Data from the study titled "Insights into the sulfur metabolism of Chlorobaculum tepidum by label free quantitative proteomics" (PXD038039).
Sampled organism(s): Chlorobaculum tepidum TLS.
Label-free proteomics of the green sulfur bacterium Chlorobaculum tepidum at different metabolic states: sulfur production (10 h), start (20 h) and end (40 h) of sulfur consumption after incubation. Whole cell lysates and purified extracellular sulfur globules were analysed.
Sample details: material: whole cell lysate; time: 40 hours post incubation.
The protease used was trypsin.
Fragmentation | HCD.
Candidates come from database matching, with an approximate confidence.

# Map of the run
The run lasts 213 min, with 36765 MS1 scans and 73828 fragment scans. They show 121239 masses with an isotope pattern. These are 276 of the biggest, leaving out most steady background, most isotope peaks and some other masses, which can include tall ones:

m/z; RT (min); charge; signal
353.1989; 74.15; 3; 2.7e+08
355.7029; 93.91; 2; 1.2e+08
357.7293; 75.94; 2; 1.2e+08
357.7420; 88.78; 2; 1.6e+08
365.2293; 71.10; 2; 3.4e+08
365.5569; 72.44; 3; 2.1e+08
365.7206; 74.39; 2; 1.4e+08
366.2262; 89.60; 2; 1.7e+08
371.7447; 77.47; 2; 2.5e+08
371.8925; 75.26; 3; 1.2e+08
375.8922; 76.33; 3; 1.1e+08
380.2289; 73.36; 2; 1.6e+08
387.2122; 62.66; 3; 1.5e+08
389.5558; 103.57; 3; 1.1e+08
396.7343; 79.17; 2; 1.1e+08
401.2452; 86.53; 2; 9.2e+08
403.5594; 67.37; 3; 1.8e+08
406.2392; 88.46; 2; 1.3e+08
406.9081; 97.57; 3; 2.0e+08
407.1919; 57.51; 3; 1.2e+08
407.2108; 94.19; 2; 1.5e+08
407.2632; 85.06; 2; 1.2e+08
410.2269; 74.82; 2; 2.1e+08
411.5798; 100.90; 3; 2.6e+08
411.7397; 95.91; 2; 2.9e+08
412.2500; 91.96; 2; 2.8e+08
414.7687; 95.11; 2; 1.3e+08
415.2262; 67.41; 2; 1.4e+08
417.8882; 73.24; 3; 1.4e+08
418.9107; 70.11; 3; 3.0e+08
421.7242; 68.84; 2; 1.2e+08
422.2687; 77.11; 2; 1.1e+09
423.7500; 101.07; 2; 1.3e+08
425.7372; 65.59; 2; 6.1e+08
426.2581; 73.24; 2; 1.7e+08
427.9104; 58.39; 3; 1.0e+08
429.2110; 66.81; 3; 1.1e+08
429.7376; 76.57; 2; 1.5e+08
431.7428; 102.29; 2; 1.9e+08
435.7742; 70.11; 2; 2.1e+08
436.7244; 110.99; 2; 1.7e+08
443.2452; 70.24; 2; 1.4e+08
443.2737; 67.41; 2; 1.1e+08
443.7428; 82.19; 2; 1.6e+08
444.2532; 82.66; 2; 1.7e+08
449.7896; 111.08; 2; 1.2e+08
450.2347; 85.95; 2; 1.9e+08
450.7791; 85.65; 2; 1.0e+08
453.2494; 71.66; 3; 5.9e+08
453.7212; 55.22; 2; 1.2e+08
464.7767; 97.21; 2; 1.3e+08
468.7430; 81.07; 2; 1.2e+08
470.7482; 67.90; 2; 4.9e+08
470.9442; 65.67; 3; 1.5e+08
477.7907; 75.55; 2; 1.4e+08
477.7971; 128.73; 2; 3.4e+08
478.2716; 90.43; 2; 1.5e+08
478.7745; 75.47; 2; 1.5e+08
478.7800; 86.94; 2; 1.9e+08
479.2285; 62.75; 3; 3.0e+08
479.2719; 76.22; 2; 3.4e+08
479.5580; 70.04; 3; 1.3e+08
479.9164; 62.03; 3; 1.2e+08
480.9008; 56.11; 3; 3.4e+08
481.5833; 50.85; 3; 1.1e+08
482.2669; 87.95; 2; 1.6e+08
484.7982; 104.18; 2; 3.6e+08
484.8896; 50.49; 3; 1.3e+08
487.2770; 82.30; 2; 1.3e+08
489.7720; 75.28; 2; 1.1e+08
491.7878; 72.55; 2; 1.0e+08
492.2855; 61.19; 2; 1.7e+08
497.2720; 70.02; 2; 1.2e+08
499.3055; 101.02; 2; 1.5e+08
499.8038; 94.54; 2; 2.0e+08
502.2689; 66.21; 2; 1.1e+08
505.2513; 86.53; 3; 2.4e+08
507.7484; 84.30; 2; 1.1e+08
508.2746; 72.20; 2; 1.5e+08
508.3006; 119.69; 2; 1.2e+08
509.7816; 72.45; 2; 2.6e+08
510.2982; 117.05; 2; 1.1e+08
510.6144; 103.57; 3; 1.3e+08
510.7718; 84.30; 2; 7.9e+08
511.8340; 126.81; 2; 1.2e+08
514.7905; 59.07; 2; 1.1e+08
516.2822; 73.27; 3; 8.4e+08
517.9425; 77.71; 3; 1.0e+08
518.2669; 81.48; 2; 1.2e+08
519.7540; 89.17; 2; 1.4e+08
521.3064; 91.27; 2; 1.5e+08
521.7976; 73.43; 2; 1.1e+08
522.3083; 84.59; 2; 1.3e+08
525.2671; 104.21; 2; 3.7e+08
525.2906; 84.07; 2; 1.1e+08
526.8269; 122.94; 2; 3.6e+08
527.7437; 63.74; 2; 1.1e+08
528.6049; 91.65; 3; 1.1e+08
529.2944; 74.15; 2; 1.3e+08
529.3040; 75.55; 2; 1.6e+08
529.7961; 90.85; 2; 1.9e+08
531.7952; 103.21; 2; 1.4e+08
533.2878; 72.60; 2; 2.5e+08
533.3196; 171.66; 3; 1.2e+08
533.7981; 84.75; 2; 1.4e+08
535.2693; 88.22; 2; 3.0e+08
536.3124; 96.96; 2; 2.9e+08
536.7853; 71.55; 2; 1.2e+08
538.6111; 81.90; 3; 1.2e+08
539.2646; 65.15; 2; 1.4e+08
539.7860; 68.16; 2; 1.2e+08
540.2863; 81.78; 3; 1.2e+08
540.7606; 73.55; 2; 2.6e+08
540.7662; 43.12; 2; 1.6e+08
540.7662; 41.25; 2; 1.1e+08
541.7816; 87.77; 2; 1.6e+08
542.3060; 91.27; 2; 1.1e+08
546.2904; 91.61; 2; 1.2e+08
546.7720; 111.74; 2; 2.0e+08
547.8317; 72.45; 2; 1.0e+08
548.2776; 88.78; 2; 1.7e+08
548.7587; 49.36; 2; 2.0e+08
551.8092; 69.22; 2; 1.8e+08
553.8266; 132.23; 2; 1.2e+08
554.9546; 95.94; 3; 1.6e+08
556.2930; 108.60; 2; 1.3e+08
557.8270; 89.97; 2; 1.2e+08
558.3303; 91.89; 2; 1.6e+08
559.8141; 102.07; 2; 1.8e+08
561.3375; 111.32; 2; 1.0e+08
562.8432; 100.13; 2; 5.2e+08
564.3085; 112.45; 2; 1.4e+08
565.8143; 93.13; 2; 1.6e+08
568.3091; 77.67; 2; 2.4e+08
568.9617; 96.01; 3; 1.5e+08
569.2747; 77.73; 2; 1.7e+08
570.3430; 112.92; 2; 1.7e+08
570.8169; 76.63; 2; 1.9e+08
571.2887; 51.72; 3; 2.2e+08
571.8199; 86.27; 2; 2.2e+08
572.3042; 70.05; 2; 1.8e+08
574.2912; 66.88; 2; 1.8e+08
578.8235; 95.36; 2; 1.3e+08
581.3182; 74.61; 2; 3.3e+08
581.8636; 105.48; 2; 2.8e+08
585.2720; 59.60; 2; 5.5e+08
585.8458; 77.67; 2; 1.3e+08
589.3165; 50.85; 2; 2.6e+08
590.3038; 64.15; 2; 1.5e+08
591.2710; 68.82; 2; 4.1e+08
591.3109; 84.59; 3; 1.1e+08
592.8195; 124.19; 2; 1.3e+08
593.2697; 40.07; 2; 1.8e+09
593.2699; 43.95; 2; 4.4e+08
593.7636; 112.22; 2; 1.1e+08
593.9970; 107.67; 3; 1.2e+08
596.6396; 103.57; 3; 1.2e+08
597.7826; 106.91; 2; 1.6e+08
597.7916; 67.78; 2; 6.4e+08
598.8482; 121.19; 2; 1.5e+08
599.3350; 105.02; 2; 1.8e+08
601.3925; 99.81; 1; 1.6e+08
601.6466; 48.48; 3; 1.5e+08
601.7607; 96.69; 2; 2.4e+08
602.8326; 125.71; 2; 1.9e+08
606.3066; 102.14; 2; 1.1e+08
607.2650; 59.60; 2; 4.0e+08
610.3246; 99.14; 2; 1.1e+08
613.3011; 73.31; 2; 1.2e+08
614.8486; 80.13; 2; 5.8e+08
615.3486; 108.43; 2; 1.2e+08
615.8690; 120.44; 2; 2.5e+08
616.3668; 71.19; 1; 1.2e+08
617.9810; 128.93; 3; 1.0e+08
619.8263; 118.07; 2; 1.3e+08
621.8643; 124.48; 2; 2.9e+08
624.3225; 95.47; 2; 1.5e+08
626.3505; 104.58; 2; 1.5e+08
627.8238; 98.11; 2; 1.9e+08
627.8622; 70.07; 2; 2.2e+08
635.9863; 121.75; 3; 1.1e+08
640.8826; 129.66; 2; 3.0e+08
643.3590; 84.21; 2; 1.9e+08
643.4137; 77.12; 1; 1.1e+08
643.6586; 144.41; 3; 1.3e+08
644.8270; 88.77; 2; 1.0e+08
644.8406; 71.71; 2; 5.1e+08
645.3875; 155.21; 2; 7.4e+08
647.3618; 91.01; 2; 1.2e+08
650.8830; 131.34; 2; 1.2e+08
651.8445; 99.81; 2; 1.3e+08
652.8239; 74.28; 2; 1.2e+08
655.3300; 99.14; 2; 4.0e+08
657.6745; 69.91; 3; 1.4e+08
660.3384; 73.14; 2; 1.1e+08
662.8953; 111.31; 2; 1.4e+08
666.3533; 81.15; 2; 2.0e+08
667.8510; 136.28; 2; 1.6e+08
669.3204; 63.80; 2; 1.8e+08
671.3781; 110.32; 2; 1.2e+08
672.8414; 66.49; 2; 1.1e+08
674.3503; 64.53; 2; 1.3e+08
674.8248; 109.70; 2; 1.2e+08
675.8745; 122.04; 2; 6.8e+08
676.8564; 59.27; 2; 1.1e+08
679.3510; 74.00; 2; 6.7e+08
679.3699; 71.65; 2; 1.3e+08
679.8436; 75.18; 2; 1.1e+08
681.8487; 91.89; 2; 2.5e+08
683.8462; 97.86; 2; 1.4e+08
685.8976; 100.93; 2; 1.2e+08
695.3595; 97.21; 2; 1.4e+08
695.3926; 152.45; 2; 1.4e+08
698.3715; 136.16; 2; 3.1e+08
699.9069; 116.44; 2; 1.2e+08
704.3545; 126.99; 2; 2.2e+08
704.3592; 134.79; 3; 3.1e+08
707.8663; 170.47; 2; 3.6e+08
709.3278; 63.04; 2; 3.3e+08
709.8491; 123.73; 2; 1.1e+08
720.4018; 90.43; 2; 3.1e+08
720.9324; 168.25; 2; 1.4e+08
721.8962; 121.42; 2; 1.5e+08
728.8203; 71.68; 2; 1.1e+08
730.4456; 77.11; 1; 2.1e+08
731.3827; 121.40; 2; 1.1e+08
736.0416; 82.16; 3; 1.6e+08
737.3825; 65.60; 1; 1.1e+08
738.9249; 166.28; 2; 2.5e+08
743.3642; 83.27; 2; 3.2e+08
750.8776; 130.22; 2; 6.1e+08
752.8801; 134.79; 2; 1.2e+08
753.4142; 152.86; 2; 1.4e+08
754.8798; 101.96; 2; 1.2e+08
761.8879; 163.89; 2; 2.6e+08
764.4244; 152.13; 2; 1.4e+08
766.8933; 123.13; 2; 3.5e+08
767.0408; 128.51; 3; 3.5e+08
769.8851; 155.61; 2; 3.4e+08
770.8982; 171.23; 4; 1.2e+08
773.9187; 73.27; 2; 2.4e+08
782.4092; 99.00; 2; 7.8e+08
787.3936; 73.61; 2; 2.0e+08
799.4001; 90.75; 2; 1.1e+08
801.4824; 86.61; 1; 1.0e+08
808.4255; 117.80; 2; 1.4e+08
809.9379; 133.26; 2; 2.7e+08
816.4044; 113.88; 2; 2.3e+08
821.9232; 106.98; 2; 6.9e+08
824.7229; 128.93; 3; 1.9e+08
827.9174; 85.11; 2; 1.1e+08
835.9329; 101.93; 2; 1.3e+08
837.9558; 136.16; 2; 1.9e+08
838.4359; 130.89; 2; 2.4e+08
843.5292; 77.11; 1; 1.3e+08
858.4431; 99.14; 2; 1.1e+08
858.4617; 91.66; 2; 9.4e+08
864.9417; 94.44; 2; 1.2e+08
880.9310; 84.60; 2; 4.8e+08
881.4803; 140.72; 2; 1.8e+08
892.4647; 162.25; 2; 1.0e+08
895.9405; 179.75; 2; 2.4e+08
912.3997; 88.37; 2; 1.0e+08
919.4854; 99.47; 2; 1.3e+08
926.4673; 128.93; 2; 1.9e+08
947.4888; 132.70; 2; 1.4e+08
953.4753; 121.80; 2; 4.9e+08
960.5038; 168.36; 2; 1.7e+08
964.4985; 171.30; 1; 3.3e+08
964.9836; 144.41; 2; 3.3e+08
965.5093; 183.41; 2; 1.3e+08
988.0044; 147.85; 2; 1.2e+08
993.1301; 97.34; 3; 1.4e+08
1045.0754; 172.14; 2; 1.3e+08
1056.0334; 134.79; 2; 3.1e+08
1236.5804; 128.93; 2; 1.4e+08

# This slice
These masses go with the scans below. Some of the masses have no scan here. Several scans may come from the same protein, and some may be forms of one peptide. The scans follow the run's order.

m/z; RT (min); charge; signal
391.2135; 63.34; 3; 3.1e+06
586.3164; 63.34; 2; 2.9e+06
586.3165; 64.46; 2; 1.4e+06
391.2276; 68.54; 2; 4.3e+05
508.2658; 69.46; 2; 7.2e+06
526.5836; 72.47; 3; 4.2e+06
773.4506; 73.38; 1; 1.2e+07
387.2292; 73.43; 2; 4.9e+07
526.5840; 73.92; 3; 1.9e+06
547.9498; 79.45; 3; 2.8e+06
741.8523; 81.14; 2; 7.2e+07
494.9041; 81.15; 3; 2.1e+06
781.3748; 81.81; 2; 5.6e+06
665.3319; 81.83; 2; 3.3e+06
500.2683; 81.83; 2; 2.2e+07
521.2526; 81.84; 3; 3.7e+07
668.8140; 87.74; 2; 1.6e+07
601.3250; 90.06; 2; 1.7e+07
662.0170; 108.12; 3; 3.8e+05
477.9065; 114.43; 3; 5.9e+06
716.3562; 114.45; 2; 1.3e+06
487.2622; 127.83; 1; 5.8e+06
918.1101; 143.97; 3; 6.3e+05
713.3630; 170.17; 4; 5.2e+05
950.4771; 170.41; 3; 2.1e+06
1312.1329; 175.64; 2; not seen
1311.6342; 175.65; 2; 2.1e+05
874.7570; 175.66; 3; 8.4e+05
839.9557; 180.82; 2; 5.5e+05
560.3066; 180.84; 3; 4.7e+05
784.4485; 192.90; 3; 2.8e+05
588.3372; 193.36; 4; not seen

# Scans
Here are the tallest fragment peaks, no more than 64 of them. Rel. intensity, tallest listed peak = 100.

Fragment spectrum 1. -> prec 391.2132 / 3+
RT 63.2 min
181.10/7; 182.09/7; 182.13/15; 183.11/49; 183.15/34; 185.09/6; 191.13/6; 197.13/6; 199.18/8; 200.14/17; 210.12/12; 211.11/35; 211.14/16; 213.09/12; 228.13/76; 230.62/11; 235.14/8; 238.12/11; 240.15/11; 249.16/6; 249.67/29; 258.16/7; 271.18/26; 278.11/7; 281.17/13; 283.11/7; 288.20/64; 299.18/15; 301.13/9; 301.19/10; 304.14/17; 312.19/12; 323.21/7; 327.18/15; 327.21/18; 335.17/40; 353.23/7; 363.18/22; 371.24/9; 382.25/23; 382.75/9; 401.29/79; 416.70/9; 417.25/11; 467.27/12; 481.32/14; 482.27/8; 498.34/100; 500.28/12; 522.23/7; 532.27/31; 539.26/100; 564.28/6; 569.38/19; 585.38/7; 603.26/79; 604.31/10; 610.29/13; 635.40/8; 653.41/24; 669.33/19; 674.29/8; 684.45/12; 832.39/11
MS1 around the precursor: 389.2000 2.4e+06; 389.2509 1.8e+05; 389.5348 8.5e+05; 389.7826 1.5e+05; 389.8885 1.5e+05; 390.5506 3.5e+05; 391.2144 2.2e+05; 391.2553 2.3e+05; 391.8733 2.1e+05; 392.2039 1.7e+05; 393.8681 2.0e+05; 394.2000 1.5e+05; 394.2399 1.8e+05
Call: RM[Oxidation]SPDAPIIR, firm
Source protein: Pyruvate flavodoxin/ferrodoxin oxidoreductase (nifJ, Q8KC02)
Peak identities: 240.15 = b2-CH4SO; 249.67 = y4²⁺; 271.18 = y2-NH3; 288.20 = y2; 304.14 = b2; 327.18 = b3-CH4SO; 363.18 = a3; 401.29 = y3; 481.32 = y4-NH3; 498.34 = y4; 539.26 = b5-CH4SO; 569.38 = y5; 603.26 = b5; 610.29 = b6-CH4SO; 674.29 = b6
Probably mixed in: QVIYHDELR/3 at m/z 391.54, with 228.13 = b2; 417.25 = y3; 532.27 = y4; 669.33 = y5; 832.39 = y6

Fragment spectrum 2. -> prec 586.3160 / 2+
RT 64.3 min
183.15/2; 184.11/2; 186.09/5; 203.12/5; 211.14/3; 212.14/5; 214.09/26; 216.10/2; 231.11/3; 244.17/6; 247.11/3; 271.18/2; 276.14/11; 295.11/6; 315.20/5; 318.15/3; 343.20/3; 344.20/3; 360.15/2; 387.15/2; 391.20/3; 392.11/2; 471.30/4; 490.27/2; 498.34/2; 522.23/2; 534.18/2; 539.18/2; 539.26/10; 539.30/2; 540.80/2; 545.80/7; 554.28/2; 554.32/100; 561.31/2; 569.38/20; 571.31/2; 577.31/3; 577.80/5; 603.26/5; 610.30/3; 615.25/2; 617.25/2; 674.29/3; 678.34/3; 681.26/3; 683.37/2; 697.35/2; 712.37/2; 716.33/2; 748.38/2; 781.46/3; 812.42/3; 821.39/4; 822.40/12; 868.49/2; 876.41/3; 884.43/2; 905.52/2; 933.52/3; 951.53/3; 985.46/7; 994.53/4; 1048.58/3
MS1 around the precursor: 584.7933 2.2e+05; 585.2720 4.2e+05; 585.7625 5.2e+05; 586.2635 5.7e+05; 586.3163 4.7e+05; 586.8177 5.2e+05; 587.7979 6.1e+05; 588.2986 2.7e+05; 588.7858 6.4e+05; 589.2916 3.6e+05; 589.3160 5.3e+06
The same neutral mass as scan 1, in a different charge state. Shared peaks include that scan's b5, b6, y4 and y5.
Call: RM[Oxidation]SPDAPIIR, good
Source protein: Pyruvate flavodoxin/ferrodoxin oxidoreductase (nifJ, Q8KC02)
Peak identities: 271.18 = y2-NH3; 498.34 = y4; 539.26 = b5-CH4SO; 554.32 = p-CH4SO²⁺; 569.38 = y5; 577.31 = p-H2O²⁺; 577.80 = p-NH3²⁺; 603.26 = b5; 610.30 = b6-CH4SO; 674.29 = b6; 781.46 = y7; 868.49 = y8; 884.43 = b8; 933.52 = b9-CH4SO; 951.53 = y9-CH4SO
Probably mixed in: FM[Oxidation]EDAAVM[Oxidation]KP/2 at m/z 585.76, with 244.17 = y2; 295.11 = b2; 391.20 = y3; 539.18 = b4; 561.31 = y5; 681.26 = b6; 876.41 = y8

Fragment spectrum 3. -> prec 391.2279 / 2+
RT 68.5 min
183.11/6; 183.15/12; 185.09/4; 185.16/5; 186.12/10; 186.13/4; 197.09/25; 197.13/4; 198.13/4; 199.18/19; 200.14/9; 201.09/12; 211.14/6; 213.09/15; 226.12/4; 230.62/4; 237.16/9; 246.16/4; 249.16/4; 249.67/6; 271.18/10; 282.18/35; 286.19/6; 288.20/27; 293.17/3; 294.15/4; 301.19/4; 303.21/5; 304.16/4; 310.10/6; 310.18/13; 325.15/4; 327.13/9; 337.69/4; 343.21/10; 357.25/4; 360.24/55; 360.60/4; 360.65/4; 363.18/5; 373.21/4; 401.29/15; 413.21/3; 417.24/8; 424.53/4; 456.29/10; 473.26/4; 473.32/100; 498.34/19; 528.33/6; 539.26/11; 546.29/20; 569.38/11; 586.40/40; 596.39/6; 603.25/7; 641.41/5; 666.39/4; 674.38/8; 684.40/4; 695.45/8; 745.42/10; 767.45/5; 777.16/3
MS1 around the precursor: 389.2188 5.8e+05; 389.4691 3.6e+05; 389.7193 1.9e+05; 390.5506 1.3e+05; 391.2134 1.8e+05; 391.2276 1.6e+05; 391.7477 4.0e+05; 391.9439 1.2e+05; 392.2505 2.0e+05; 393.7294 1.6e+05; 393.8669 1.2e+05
Compared with scan 2, the neutral mass is about 390.18 Da lighter. Recurring here: scan 2's y4 and y5. Shifted by that mass: scan 2's b5 to 213.09 (b2 here).
Call: PDAPIIR, good
Source protein: Pyruvate flavodoxin/ferrodoxin oxidoreductase (nifJ, Q8KC02)
Peak identities: 185.09 = a2; 213.09 = b2; 249.67 = y4²⁺; 271.18 = y2-NH3; 288.20 = y2; 401.29 = y3; 498.34 = y4; 569.38 = y5; 666.39 = y6-H2O; 684.40 = y6

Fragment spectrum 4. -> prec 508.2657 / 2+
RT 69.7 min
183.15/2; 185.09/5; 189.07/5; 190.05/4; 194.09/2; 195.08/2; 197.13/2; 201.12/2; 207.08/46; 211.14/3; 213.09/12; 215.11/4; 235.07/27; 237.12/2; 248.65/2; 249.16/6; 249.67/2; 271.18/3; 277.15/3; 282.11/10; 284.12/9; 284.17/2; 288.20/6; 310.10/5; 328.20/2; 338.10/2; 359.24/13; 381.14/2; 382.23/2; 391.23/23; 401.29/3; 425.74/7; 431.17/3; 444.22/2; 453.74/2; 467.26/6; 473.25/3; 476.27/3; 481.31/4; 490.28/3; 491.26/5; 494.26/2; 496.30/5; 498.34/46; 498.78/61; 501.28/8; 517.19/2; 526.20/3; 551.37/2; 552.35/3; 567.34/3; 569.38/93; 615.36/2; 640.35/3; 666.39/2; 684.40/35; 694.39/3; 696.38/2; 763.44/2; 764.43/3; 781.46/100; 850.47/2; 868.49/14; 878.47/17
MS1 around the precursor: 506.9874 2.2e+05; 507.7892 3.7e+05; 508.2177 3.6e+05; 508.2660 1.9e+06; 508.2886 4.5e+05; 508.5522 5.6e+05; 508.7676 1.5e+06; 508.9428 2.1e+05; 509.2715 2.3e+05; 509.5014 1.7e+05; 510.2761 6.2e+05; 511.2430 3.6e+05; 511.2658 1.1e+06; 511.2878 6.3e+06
Compared with scan 2, this peptide measures about 156.10 Da lighter. The peaks in common include scan 2's y4, y5, y7 and y8.
Call: M[Oxidation]SPDAPIIR, firm
Source protein: Pyruvate flavodoxin/ferrodoxin oxidoreductase (nifJ, Q8KC02)
Peak identities: 183.15 = internal PI-CO; 185.09 = internal SP; 207.08 = a2; 211.14 = internal PI; 213.09 = internal PD; 235.07 = b2; 249.67 = y4²⁺; 271.18 = y2-NH3; 284.12 = internal PDA; 288.20 = y2; 382.23 = y7-H2O²⁺; 391.23 = y7²⁺; 401.29 = y3; 425.74 = y8-H2O²⁺; 481.31 = y4-NH3; 494.26 = internal PDAPI; 498.34 = y4; 552.35 = y5-NH3; 569.38 = y5; 666.39 = y6-H2O; 684.40 = y6; 763.44 = y7-H2O; 764.43 = y7-NH3; 781.46 = y7; 850.47 = y8-H2O; 868.49 = y8

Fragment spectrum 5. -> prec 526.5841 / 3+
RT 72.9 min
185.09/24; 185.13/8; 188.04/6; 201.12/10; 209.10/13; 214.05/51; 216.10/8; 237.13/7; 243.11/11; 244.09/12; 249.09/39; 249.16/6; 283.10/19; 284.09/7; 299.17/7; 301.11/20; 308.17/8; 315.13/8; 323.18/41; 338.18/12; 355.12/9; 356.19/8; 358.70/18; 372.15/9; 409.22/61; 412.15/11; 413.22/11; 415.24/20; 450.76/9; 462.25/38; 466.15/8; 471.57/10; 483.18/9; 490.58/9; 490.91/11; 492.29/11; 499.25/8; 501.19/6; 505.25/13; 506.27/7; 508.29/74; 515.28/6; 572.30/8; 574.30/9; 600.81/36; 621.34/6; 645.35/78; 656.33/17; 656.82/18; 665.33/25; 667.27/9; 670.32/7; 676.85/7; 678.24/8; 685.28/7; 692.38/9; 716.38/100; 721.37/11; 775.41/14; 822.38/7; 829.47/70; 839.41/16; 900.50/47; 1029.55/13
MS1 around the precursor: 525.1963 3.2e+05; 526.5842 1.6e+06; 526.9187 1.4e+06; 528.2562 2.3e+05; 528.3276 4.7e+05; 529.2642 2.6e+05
Call: TM[Oxidation]EGNEALAHVAYR, firm
Source protein: Pyruvate flavodoxin/ferrodoxin oxidoreductase (nifJ, Q8KC02)
Peak identities: 185.09 = b2-CH4SO; 185.13 = internal AL; 209.10 = internal AH; 216.10 = internal NE-CO; 237.13 = internal HV; 244.09 = internal NE; 249.09 = b2; 283.10 = internal EGN-H2O; 301.11 = internal EGN; 308.17 = internal AHV; 315.13 = internal NEA; 323.18 = y5²⁺; 338.18 = y2; 358.70 = y6²⁺; 372.15 = internal GNEA; 409.22 = y3; 415.24 = y7²⁺; 450.76 = y8²⁺; 505.25 = p-CH4SO³⁺; 506.27 = y9-H2O²⁺; 508.29 = y4; 515.28 = y9²⁺; 572.30 = y10²⁺; 600.81 = y11²⁺; 645.35 = y5; 656.33 = y12-H2O²⁺; 656.82 = y12-NH3²⁺; 665.33 = y12²⁺; 678.24 = b6; 685.28 = b7-CH4SO; 716.38 = y6; 829.47 = y7; 900.50 = y8; 1029.55 = y9

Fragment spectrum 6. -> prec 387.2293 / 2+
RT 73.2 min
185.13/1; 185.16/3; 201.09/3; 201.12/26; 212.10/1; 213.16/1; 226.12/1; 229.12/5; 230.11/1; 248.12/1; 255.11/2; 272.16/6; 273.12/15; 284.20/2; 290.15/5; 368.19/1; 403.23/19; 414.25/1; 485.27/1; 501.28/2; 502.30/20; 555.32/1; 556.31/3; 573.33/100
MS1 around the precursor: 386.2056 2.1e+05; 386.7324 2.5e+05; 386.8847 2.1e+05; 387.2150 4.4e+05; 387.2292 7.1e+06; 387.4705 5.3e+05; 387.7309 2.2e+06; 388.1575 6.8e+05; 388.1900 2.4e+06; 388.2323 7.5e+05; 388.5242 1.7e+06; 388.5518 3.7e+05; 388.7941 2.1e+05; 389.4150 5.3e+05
Call: SIAVLDR, firm
Source protein: Pyruvate flavodoxin/ferrodoxin oxidoreductase (nifJ, Q8KC02)
Peak identities: 185.13 = internal IA; 185.16 = internal VL-CO; 201.12 = b2; 213.16 = internal VL; 229.12 = internal LD; 272.16 = b3; 273.12 = y2-NH3; 284.20 = internal IAV; 290.15 = y2; 403.23 = y3; 485.27 = y4-NH3; 502.30 = y4; 555.32 = y5-H2O; 556.31 = y5-NH3; 573.33 = y5

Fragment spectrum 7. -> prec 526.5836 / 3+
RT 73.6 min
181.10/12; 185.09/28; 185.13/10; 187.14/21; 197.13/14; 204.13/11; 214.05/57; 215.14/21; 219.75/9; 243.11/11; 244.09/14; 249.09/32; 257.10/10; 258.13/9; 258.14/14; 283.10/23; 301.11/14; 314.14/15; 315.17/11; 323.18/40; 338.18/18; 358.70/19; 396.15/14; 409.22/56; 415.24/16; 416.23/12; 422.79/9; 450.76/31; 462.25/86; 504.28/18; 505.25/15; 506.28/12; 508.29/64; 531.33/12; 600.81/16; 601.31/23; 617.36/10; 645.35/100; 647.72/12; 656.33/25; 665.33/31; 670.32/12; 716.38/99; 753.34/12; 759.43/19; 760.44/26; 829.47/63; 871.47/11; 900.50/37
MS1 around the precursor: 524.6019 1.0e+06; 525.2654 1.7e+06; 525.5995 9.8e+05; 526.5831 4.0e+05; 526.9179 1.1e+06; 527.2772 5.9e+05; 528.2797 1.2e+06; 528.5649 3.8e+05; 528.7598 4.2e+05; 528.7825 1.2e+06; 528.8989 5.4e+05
The same precursor as scan 5. Recurring here: that scan's y6, y6²⁺, y7, y7²⁺, y8, y8²⁺, y11²⁺ and y12²⁺.
Call: TM[Oxidation]EGNEALAHVAYR, firm
Source protein: Pyruvate flavodoxin/ferrodoxin oxidoreductase (nifJ, Q8KC02)
Peak identities: 185.09 = b2-CH4SO; 185.13 = internal AL; 244.09 = internal NE; 249.09 = b2; 283.10 = internal EGN-H2O; 301.11 = internal EGN; 314.14 = b3-CH4SO; 323.18 = y5²⁺; 338.18 = y2; 358.70 = y6²⁺; 409.22 = y3; 415.24 = y7²⁺; 450.76 = y8²⁺; 508.29 = y4; 600.81 = y11²⁺; 601.31 = y11²⁺ M+1; 645.35 = y5; 656.33 = y12-H2O²⁺; 665.33 = y12²⁺; 716.38 = y6; 829.47 = y7; 900.50 = y8

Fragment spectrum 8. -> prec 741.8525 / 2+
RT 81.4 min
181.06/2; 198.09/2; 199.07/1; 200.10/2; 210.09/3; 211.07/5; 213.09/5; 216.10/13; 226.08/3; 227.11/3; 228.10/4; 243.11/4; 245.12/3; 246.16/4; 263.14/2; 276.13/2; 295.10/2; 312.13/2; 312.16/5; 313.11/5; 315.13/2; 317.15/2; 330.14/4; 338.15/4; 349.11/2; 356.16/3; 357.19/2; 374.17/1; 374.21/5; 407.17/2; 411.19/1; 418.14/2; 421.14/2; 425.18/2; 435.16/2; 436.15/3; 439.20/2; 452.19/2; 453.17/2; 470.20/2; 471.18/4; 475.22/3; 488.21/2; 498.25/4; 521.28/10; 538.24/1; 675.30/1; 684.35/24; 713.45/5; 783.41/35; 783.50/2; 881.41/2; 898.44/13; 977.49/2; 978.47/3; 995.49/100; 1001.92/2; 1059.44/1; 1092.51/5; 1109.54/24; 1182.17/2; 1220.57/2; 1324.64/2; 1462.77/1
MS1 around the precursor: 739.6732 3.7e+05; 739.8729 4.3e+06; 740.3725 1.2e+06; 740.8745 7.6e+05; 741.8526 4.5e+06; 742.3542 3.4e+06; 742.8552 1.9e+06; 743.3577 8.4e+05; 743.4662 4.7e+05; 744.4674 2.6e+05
Call: GTSQNPDVYFQAR, firm
Source protein: Pyruvate flavodoxin/ferrodoxin oxidoreductase (nifJ, Q8KC02)
Peak identities: 198.09 = internal SQ-H2O; 200.10 = internal QA; 213.09 = internal PD; 216.10 = internal SQ; 228.10 = b3-H2O; 243.11 = internal QN; 246.16 = y2; 276.13 = internal FQ; 312.13 = internal SQN-H2O; 312.16 = internal PDV; 317.15 = internal TSQ; 330.14 = internal SQN; 356.16 = b4-H2O; 357.19 = y3-NH3; 374.17 = b4; 374.21 = y3; 439.20 = internal YFQ; 470.20 = b5-H2O; 471.18 = b5-NH3; 475.22 = internal PDVY; 488.21 = b5; 498.25 = y8²⁺; 521.28 = y4; 684.35 = y5; 783.41 = y6; 881.41 = y7-NH3; 898.44 = y7; 977.49 = y8-H2O; 978.47 = y8-NH3; 995.49 = y8; 1092.51 = y9-NH3; 1109.54 = y9; 1220.57 = y10-NH3; 1324.64 = y11

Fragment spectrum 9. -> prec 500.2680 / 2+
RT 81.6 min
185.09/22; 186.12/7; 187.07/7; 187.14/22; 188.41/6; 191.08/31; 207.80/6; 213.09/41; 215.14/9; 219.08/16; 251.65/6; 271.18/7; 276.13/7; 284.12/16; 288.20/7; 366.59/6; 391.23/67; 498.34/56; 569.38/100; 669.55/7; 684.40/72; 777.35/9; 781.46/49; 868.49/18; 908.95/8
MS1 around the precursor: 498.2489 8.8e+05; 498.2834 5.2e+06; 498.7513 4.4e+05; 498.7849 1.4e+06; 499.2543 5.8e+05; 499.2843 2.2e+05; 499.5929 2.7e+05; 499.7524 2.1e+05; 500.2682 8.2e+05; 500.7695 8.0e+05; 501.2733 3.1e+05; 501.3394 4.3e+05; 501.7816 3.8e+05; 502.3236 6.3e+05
Compared with scan 4, this peptide measures about 16.00 Da lighter. The peaks in common include that scan's y2, y4, y5, y6, y7, y7²⁺ and y8. Shifted by that mass: scan 4's b2 to 219.08.
Call: MSPDAPIIR, firm
Source protein: Pyruvate flavodoxin/ferrodoxin oxidoreductase (nifJ, Q8KC02)
Peak identities: 185.09 = internal SP; 187.07 = internal DA; 191.08 = a2; 213.09 = internal PD; 219.08 = b2; 271.18 = y2-NH3; 284.12 = internal PDA; 288.20 = y2; 391.23 = y7²⁺; 498.34 = y4; 569.38 = y5; 684.40 = y6; 781.46 = y7; 868.49 = y8

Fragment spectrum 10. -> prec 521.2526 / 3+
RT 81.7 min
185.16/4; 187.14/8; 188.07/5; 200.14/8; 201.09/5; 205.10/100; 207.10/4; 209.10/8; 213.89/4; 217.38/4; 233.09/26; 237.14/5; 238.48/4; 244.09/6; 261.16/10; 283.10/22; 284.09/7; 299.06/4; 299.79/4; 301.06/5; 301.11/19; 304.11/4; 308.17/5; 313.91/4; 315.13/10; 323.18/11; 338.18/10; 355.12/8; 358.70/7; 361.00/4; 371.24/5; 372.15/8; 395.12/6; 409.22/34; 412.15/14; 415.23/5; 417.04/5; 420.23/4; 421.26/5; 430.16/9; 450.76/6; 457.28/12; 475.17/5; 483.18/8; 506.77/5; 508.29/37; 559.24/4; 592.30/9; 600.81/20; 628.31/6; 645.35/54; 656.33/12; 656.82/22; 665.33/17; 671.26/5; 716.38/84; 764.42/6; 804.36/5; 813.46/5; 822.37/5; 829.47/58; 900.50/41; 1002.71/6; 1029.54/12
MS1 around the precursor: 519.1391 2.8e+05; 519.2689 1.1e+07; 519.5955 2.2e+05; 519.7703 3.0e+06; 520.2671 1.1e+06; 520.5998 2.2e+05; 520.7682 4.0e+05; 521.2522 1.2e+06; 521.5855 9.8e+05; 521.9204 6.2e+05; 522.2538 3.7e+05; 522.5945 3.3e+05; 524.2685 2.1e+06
Against scan 7, the neutral mass is about 15.99 Da lighter. Shared peaks include scan 7's y6, y6²⁺, y7, y7²⁺, y8, y8²⁺, y11²⁺ and y12²⁺. Moved by the same mass: scan 7's b2 to 233.09.
Call: TMEGNEALAHVAYR, firm
Source protein: Pyruvate flavodoxin/ferrodoxin oxidoreductase (nifJ, Q8KC02)
Peak identities: 201.09 = internal EA; 205.10 = a2; 209.10 = internal AH; 233.09 = b2; 237.14 = internal HV; 244.09 = internal NE; 283.10 = internal EGN-H2O; 301.11 = internal EGN; 308.17 = internal AHV; 315.13 = internal NEA; 323.18 = y5²⁺; 338.18 = y2; 358.70 = y6²⁺; 372.15 = internal GNEA; 409.22 = y3; 415.23 = y7²⁺; 421.26 = internal LAHV; 430.16 = internal EGNE; 450.76 = y8²⁺; 508.29 = y4; 592.30 = y11-NH3²⁺; 600.81 = y11²⁺; 645.35 = y5; 656.33 = y12-H2O²⁺; 665.33 = y12²⁺; 716.38 = y6; 829.47 = y7; 900.50 = y8; 1029.54 = y9

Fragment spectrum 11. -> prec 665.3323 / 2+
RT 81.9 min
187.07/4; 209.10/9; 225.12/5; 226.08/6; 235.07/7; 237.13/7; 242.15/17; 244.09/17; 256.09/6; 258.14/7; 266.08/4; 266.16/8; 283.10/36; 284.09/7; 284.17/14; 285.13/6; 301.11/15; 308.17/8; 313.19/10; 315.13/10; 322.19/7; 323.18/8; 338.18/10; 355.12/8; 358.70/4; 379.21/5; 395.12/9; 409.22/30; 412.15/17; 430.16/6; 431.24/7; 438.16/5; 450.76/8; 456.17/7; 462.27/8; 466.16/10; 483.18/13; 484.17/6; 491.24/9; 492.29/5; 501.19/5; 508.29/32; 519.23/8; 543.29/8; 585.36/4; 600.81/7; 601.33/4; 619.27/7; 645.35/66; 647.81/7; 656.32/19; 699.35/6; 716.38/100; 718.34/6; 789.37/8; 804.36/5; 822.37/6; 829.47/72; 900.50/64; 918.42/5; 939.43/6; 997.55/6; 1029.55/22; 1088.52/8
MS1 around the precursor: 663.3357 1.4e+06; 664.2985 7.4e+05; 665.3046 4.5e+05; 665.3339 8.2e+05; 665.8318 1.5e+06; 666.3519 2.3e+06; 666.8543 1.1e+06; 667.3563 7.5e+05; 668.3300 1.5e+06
Compared with scan 10, the neutral mass is about 232.09 Da lighter. The two peak together, so the shorter may have broken off the longer in the ion source. The peaks in common include scan 10's y5, y6, y6²⁺, y7, y8, y8²⁺, y9 and y11²⁺.
Call: EGNEALAHVAYR, firm
Source protein: Pyruvate flavodoxin/ferrodoxin oxidoreductase (nifJ, Q8KC02)
Peak identities: 187.07 = b2; 209.10 = internal AH; 226.08 = internal NE-H2O; 237.13 = internal HV; 244.09 = internal NE; 283.10 = b3-H2O; 284.09 = b3-NH3; 301.11 = b3; 308.17 = internal AHV; 315.13 = internal NEA; 322.19 = internal LAH; 338.18 = y2; 358.70 = y6²⁺; 379.21 = internal AHVA; 409.22 = y3; 412.15 = b4-H2O; 430.16 = b4; 450.76 = y8²⁺; 483.18 = b5-H2O; 484.17 = b5-NH3; 501.19 = b5; 508.29 = y4; 600.81 = y11²⁺; 645.35 = y5; 656.32 = p-H2O²⁺; 699.35 = y6-NH3; 716.38 = y6; 804.36 = b8-H2O; 822.37 = b8; 829.47 = y7; 900.50 = y8; 1029.55 = y9

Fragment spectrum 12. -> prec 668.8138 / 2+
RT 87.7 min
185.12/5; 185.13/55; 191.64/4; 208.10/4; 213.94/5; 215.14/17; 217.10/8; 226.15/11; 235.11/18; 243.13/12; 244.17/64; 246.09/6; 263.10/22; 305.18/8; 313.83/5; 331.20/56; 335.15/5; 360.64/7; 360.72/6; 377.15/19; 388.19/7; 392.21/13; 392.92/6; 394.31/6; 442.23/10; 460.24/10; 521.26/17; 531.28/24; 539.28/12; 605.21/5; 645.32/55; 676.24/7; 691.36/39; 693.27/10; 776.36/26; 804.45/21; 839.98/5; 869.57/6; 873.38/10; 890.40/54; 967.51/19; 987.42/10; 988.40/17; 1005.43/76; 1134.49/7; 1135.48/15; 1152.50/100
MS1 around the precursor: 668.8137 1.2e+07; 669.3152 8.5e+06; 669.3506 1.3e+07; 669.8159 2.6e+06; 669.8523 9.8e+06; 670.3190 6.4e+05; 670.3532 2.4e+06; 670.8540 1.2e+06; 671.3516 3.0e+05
Call: AIFDNMNAESPK, firm
Source protein: Pyruvate flavodoxin/ferrodoxin oxidoreductase (nifJ, Q8KC02)
Peak identities: 185.13 = b2; 226.15 = y2-H2O; 235.11 = internal FD-CO; 244.17 = y2; 246.09 = internal NM; 263.10 = internal FD; 331.20 = y3; 377.15 = internal FDN; 442.23 = y4-H2O; 460.24 = y4; 531.28 = y5; 645.32 = y6; 776.36 = y7; 873.38 = y8-NH3; 890.40 = y8; 987.42 = y9-H2O; 1005.43 = y9; 1134.49 = y10-H2O; 1135.48 = y10-NH3; 1152.50 = y10
Probably mixed in: IEQYLGIESTGK/2 at m/z 669.35, with 243.13 = b2; 305.18 = y3; 392.21 = y4; 521.26 = y5; 691.36 = y7; 804.45 = y8; 967.51 = y9

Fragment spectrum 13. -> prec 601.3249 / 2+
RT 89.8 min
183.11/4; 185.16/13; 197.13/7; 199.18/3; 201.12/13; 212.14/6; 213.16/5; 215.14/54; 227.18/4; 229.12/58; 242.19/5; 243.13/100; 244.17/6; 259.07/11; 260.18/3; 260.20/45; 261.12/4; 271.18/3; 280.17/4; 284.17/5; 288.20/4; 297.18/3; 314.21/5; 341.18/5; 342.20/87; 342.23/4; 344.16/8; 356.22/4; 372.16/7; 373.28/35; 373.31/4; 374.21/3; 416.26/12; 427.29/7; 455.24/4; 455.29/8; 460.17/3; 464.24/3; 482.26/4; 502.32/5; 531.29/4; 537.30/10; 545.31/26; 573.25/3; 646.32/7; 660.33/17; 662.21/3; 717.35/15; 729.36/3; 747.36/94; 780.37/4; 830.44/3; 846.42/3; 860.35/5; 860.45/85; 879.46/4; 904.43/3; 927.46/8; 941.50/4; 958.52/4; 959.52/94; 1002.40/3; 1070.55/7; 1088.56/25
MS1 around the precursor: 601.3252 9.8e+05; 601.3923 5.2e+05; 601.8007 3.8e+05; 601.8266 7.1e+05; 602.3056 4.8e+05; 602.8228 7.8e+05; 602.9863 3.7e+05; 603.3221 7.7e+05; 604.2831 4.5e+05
Call: IEVLSDEQIR, firm
Source protein: Pyruvate flavodoxin/ferrodoxin oxidoreductase (nifJ, Q8KC02)
Peak identities: 183.11 = internal LS-H2O; 185.16 = internal VL-CO; 201.12 = internal LS; 213.16 = internal VL; 215.14 = a2; 229.12 = internal EV; 243.13 = b2; 271.18 = y2-NH3; 288.20 = y2; 314.21 = a3; 342.20 = b3; 416.26 = y3; 427.29 = a4; 455.29 = b4; 460.17 = internal SDEQ; 545.31 = y4; 660.33 = y5; 729.36 = y6-H2O; 747.36 = y6; 860.45 = y7; 941.50 = y8-H2O; 959.52 = y8; 1070.55 = y9-H2O; 1088.56 = y9

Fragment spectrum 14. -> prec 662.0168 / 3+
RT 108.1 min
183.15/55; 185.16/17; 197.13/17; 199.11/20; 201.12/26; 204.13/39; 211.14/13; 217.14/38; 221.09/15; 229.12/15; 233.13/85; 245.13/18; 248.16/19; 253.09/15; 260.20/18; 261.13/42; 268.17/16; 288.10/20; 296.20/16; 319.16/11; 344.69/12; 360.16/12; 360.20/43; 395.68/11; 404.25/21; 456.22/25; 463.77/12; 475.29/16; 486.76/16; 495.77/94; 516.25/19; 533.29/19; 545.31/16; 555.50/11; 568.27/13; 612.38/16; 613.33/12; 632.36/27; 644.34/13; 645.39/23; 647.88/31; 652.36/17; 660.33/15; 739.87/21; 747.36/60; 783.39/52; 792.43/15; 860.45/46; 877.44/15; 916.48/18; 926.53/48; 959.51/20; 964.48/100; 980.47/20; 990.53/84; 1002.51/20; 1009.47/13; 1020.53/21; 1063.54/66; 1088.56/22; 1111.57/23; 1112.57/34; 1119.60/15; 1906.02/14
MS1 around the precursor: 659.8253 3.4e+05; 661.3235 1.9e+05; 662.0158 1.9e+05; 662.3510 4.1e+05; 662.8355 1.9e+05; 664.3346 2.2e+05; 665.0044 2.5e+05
Against scan 13, this peptide measures about 782.39 Da heavier. Shared peaks include that scan's y4, y5, y6, y7, y8 and y9.
Call: TSHEISKIEVLSDEQIR, good
Source protein: Pyruvate flavodoxin/ferrodoxin oxidoreductase (nifJ, Q8KC02)
Peak identities: 545.31 = y4; 568.27 = b5; 660.33 = y5; 747.36 = y6; 860.45 = y7; 959.51 = y8; 1088.56 = y9
Probably mixed in: M[Oxidation]LVSNMVEGVTK/2 at m/z 662.34, with 248.16 = y2; 261.13 = b2; 360.20 = b3; 404.25 = y4; 533.29 = y5; 632.36 = y6; 877.44 = y8; 964.48 = y9; 1063.54 = y10

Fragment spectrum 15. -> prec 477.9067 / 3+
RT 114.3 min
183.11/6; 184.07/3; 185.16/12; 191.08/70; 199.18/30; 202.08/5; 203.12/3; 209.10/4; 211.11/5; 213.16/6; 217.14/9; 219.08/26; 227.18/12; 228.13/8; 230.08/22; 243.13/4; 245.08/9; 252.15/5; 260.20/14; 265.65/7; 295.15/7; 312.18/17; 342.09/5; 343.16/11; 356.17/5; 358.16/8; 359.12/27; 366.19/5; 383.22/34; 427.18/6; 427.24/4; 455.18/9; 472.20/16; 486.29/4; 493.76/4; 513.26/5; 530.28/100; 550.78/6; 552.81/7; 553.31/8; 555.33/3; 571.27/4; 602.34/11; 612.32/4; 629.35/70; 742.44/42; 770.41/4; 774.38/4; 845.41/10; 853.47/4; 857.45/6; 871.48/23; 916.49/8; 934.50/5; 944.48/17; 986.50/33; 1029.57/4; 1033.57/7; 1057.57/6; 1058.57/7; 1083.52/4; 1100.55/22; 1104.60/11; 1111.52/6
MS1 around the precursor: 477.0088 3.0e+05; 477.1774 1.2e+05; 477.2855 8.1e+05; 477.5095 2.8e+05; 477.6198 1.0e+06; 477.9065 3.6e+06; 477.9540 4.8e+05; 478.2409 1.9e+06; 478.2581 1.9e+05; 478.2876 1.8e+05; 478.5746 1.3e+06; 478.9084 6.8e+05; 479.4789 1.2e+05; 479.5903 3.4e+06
Call: SMINDELVFAHR, firm
Source protein: Pyruvate flavodoxin/ferrodoxin oxidoreductase (nifJ, Q8KC02)
Peak identities: 185.16 = internal LV-CO; 191.08 = a2; 202.08 = internal ND-CO; 209.10 = internal AH; 213.16 = internal LV; 219.08 = b2; 228.13 = internal IN; 230.08 = internal ND; 243.13 = internal EL; 245.08 = internal DE; 265.65 = y4²⁺; 295.15 = y2-NH3; 312.18 = y2; 343.16 = internal IND; 356.17 = internal FAH; 358.16 = internal DEL; 359.12 = internal NDE; 366.19 = y3-NH3; 383.22 = y3; 427.24 = y7-H2O²⁺; 472.20 = internal INDE; 493.76 = y8²⁺; 513.26 = y4-NH3; 530.28 = y4; 550.78 = y9²⁺; 612.32 = y5-NH3; 629.35 = y5; 742.44 = y6; 853.47 = y7-H2O; 871.48 = y7; 986.50 = y8; 1083.52 = y9-NH3; 1100.55 = y9

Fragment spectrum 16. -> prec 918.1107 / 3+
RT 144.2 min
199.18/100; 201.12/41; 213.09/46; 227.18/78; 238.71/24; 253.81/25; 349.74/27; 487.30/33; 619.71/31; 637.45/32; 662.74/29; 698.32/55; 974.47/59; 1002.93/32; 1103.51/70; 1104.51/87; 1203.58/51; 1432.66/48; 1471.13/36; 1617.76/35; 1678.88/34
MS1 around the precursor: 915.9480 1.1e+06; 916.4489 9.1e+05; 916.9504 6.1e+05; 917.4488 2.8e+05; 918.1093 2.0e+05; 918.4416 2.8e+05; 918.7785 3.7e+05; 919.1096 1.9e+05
Call: IIIM[Oxidation]M[Oxidation]GSGAETALETVEYLNNHGEK, good
Source protein: Pyruvate flavodoxin/ferrodoxin oxidoreductase (nifJ, Q8KC02)
Peak identities: 199.18 = a2; 201.12 = internal TV; 227.18 = b2; 487.30 = b4; 698.32 = y6; 974.47 = y8; 1103.51 = y9; 1104.51 = y9 M+1; 1432.66 = y12

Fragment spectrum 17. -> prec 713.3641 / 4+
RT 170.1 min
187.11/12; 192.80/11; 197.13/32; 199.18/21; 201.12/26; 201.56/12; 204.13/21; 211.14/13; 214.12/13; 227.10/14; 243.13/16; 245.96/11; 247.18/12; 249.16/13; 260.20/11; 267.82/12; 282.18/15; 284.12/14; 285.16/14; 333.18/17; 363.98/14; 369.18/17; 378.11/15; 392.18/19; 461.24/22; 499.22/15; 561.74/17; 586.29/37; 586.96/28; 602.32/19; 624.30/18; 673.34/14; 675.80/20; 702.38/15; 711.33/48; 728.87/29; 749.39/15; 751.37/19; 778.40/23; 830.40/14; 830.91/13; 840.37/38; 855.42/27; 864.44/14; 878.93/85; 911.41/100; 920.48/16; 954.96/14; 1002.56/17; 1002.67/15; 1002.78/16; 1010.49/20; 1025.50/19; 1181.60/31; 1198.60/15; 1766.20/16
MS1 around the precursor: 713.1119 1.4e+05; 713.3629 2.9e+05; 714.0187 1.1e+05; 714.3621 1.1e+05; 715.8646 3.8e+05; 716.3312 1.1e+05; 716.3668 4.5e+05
Call: VKEPGSAGEPLYLDVVNAVAESYQEGK as its M+1 isotope, good
Source protein: Pyruvate flavodoxin/ferrodoxin oxidoreductase (nifJ, Q8KC02)
Peak identities: 187.11 = y2-NH3; 204.13 = y2; 211.14 = b2-NH3; 284.12 = internal EPG; 285.16 = internal VNA; 333.18 = y3; 392.18 = internal YLD; 461.24 = y4; 499.22 = internal PGSAGE; 602.32 = internal PLYLD; 624.30 = y5; 711.33 = y6; 728.87 = b14²⁺; 778.40 = b15²⁺; 840.37 = y7; 855.42 = b9; 911.41 = y8; 920.48 = b18²⁺; 1010.49 = y9

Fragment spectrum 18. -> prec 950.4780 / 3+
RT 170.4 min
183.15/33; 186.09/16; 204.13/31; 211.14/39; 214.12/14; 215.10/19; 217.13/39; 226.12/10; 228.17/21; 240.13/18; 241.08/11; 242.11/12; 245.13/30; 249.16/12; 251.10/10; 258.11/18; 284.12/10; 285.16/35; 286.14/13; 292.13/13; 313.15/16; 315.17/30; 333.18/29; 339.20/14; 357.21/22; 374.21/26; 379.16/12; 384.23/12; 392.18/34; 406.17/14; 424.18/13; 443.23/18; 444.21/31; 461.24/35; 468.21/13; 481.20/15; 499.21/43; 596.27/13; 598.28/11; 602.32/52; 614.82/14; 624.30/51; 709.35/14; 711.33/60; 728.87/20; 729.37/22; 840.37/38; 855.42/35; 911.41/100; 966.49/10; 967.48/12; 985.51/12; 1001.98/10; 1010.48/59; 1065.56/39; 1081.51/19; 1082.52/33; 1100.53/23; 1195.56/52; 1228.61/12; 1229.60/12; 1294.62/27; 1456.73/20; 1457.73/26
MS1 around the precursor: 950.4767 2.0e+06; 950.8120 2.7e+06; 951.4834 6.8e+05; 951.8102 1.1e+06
Call: VKEPGSAGEPLYLDVVNAVAESYQEGK, firm
Source protein: Pyruvate flavodoxin/ferrodoxin oxidoreductase (nifJ, Q8KC02)
Peak identities: 186.09 = internal NA; 204.13 = y2; 211.14 = b2-NH3; 214.12 = internal VN; 215.10 = internal DV; 228.17 = b2; 242.11 = internal PGS; 251.10 = internal SY; 258.11 = internal QE; 284.12 = internal EPG; 285.16 = internal VNA; 292.13 = internal YQ; 313.15 = internal PGSA; 315.17 = y3-H2O; 333.18 = y3; 339.20 = b3-H2O; 357.21 = b3; 374.21 = internal PLY; 379.16 = internal SYQ; 384.23 = internal VVNA; 392.18 = internal YLD; 443.23 = y4-H2O; 444.21 = y4-NH3; 461.24 = y4; 499.21 = internal PGSAGE; 598.28 = y11²⁺; 602.32 = internal PLYLD; 614.82 = b12²⁺; 624.30 = y5; 709.35 = b8-NH3; 711.33 = y6; 728.87 = b14²⁺; 729.37 = b14²⁺ M+1; 840.37 = y7; 855.42 = b9; 911.41 = y8; 1010.48 = y9; 1065.56 = b11; 1081.51 = y10; 1082.52 = y20-NH3²⁺; 1195.56 = y11; 1228.61 = b12; 1229.60 = b12 M+1; 1294.62 = y12; 1456.73 = b14; 1457.73 = b14 M+1

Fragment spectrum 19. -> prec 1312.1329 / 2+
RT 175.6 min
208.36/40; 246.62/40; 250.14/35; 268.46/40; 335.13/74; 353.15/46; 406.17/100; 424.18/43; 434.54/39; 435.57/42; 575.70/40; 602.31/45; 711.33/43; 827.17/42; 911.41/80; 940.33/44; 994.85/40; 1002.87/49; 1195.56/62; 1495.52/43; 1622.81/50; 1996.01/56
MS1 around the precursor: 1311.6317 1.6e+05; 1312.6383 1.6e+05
Call: EPGSAGEPLYLDVVNAVAESYQEGK as its M+1 isotope, tentative
Source protein: Pyruvate flavodoxin/ferrodoxin oxidoreductase (nifJ, Q8KC02), if the peptide is right
Peak identities: 353.15 = b4-H2O; 424.18 = b5-H2O; 711.33 = y6; 911.41 = y8; 1195.56 = y11

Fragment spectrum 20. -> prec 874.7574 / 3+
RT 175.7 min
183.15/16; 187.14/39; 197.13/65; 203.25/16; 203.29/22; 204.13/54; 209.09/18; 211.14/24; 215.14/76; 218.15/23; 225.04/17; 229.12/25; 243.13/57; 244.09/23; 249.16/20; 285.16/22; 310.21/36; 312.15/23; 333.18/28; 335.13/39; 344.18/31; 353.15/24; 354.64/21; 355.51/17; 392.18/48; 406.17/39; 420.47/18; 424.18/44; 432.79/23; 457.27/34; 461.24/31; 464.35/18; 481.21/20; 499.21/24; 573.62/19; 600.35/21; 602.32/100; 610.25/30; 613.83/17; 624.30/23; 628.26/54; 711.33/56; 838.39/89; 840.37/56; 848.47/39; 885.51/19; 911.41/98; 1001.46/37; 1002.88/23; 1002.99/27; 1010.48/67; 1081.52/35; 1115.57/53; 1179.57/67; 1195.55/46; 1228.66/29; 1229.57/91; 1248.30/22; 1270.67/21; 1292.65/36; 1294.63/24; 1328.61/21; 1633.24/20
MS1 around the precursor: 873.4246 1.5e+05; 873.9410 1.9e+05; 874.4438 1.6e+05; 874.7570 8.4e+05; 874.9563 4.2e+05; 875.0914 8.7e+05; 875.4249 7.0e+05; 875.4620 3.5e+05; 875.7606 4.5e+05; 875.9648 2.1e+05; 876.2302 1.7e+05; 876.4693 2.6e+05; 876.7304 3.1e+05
Against scan 18, the neutral mass is about 227.16 Da lighter. The peaks in common include that scan's y5, y6, y7, y8, y9, y10, y11 and y12. Shifted by that mass: scan 18's b9 to 628.26 (b7 here), b11 to 838.39 (b9 here), b12 to 1001.46 (b10 here), b14 to 1229.57 (b12 here).
Call: EPGSAGEPLYLDVVNAVAESYQEGK, firm
Source protein: Pyruvate flavodoxin/ferrodoxin oxidoreductase (nifJ, Q8KC02)
Peak identities: 183.15 = internal PL-CO; 204.13 = y2; 209.09 = b2-H2O; 211.14 = internal PL; 229.12 = internal LD; 285.16 = internal VNA; 333.18 = y3; 353.15 = b4-H2O; 392.18 = internal YLD; 424.18 = b5-H2O; 461.24 = y4; 481.21 = b6-H2O; 499.21 = b6; 602.32 = internal PLYLD; 610.25 = b7-H2O; 624.30 = y5; 628.26 = b7; 711.33 = y6; 838.39 = b9; 840.37 = y7; 911.41 = y8; 1001.46 = b10; 1010.48 = y9; 1081.52 = y10; 1195.55 = y11; 1229.57 = b12; 1294.63 = y12
Probably mixed in: ITLEISDEALM[Oxidation]WLAK/2 at m/z 874.96, with 215.14 = b2; 218.15 = y2; 457.27 = b4; 848.47 = y7; 1179.57 = y10; 1292.65 = y11

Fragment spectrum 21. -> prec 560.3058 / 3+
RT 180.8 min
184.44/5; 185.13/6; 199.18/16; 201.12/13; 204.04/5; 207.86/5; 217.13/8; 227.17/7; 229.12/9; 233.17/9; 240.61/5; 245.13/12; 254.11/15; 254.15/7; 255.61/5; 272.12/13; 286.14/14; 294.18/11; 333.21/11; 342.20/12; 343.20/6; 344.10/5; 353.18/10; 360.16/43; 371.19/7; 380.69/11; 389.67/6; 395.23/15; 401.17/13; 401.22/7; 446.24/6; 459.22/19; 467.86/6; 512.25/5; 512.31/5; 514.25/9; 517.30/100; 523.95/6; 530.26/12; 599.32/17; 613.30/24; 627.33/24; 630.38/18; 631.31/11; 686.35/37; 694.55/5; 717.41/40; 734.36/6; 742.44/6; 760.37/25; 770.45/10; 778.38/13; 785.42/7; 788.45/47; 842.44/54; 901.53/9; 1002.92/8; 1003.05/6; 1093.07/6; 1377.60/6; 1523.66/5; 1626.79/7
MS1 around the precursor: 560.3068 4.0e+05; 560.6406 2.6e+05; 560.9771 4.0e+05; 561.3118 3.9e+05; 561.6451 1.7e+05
Call: PFDVATFIASLPSSVK, firm
Source protein: Pyruvate flavodoxin/ferrodoxin oxidoreductase (nifJ, Q8KC02)
Peak identities: 185.13 = internal IA; 201.12 = internal SL; 217.13 = a2; 245.13 = b2; 254.11 = internal PSS-H2O; 272.12 = internal PSS; 286.14 = internal DVA; 333.21 = y3; 360.16 = b3; 371.19 = internal PSSV; 459.22 = b4; 512.25 = b5-H2O; 517.30 = y5; 530.26 = b5; 613.30 = b6-H2O; 630.38 = y6; 631.31 = b6; 717.41 = y7; 760.37 = b7-H2O; 770.45 = y8-H2O; 778.38 = b7; 788.45 = y8; 901.53 = y9

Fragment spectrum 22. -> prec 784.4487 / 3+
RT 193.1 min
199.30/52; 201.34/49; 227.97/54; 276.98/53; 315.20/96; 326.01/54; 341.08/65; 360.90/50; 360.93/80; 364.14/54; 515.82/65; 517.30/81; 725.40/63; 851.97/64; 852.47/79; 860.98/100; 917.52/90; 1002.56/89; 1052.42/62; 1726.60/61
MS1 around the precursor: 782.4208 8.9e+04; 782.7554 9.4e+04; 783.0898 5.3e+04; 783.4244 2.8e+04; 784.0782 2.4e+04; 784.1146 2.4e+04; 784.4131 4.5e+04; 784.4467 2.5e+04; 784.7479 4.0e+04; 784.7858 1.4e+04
Call: VRLFRPFDVATFIASLPSSVK as its M+1 isotope, tentative
Source protein: Pyruvate flavodoxin/ferrodoxin oxidoreductase (nifJ, Q8KC02), if the peptide is right
Peak identities: 315.20 = y3-H2O; 517.30 = y5; 725.40 = b12²⁺; 851.97 = b15-H2O²⁺; 852.47 = b15-NH3²⁺; 860.98 = b15²⁺; 917.52 = b16²⁺

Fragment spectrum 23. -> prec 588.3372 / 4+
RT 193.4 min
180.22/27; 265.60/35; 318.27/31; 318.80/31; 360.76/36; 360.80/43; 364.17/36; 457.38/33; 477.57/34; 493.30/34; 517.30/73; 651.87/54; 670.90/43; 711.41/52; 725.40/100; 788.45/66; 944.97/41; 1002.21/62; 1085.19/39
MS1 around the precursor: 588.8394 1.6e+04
Call: VRLFRPFDVATFIASLPSSVK, tentative
Source protein: Pyruvate flavodoxin/ferrodoxin oxidoreductase (nifJ, Q8KC02), if the peptide is right
Peak identities: 517.30 = y5; 651.87 = b11²⁺; 725.40 = b12²⁺; 788.45 = y8

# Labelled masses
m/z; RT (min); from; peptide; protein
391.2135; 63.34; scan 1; RM[Oxidation]SPDAPIIR; nifJ
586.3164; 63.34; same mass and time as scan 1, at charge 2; RM[Oxidation]SPDAPIIR; nifJ
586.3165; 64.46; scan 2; RM[Oxidation]SPDAPIIR; nifJ
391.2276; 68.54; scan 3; PDAPIIR; nifJ
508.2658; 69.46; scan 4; M[Oxidation]SPDAPIIR; nifJ
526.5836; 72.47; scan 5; TM[Oxidation]EGNEALAHVAYR; nifJ
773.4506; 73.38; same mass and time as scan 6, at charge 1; SIAVLDR; nifJ
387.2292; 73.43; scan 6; SIAVLDR; nifJ
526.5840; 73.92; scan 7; TM[Oxidation]EGNEALAHVAYR; nifJ
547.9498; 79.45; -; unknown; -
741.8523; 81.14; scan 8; GTSQNPDVYFQAR; nifJ
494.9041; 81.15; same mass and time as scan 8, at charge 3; GTSQNPDVYFQAR; nifJ
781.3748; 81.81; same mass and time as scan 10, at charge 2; TMEGNEALAHVAYR; nifJ
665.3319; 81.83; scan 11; EGNEALAHVAYR; nifJ
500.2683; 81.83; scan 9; MSPDAPIIR; nifJ
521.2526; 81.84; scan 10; TMEGNEALAHVAYR; nifJ
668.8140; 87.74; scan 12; AIFDNMNAESPK; nifJ
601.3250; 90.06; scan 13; IEVLSDEQIR; nifJ
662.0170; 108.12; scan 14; TSHEISKIEVLSDEQIR; nifJ
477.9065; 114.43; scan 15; SMINDELVFAHR; nifJ
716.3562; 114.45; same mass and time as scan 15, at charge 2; SMINDELVFAHR; nifJ
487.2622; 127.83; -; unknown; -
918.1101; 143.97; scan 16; IIIM[Oxidation]M[Oxidation]GSGAETALETVEYLNNHGEK; nifJ
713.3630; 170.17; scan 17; VKEPGSAGEPLYLDVVNAVAESYQEGK as its M+1 isotope; nifJ
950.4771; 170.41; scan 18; VKEPGSAGEPLYLDVVNAVAESYQEGK; nifJ
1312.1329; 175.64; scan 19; EPGSAGEPLYLDVVNAVAESYQEGK as its M+1 isotope (uncertain); nifJ, if the peptide is right
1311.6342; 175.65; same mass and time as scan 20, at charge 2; EPGSAGEPLYLDVVNAVAESYQEGK; nifJ
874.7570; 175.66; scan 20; EPGSAGEPLYLDVVNAVAESYQEGK; nifJ
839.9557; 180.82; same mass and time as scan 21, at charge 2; PFDVATFIASLPSSVK; nifJ
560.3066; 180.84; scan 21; PFDVATFIASLPSSVK; nifJ
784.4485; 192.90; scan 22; VRLFRPFDVATFIASLPSSVK as its M+1 isotope (uncertain); nifJ, if the peptide is right
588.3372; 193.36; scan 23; VRLFRPFDVATFIASLPSSVK (uncertain); nifJ, if the peptide is right

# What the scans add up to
- Scans 1, 2, 3, 4, 5, 6, 7, 8, 9, 10, 11, 12, 13, 14, 15, 16, 17, 18, 20 and 21: 15 peptides of Pyruvate flavodoxin/ferrodoxin oxidoreductase (nifJ, Q8KC02). These scans cover residues 7-20, 176-204, 207-229, 272-296, 307-356 and 382-393 of its 1185 residues. Scans 19, 22 and 23 may belong here too.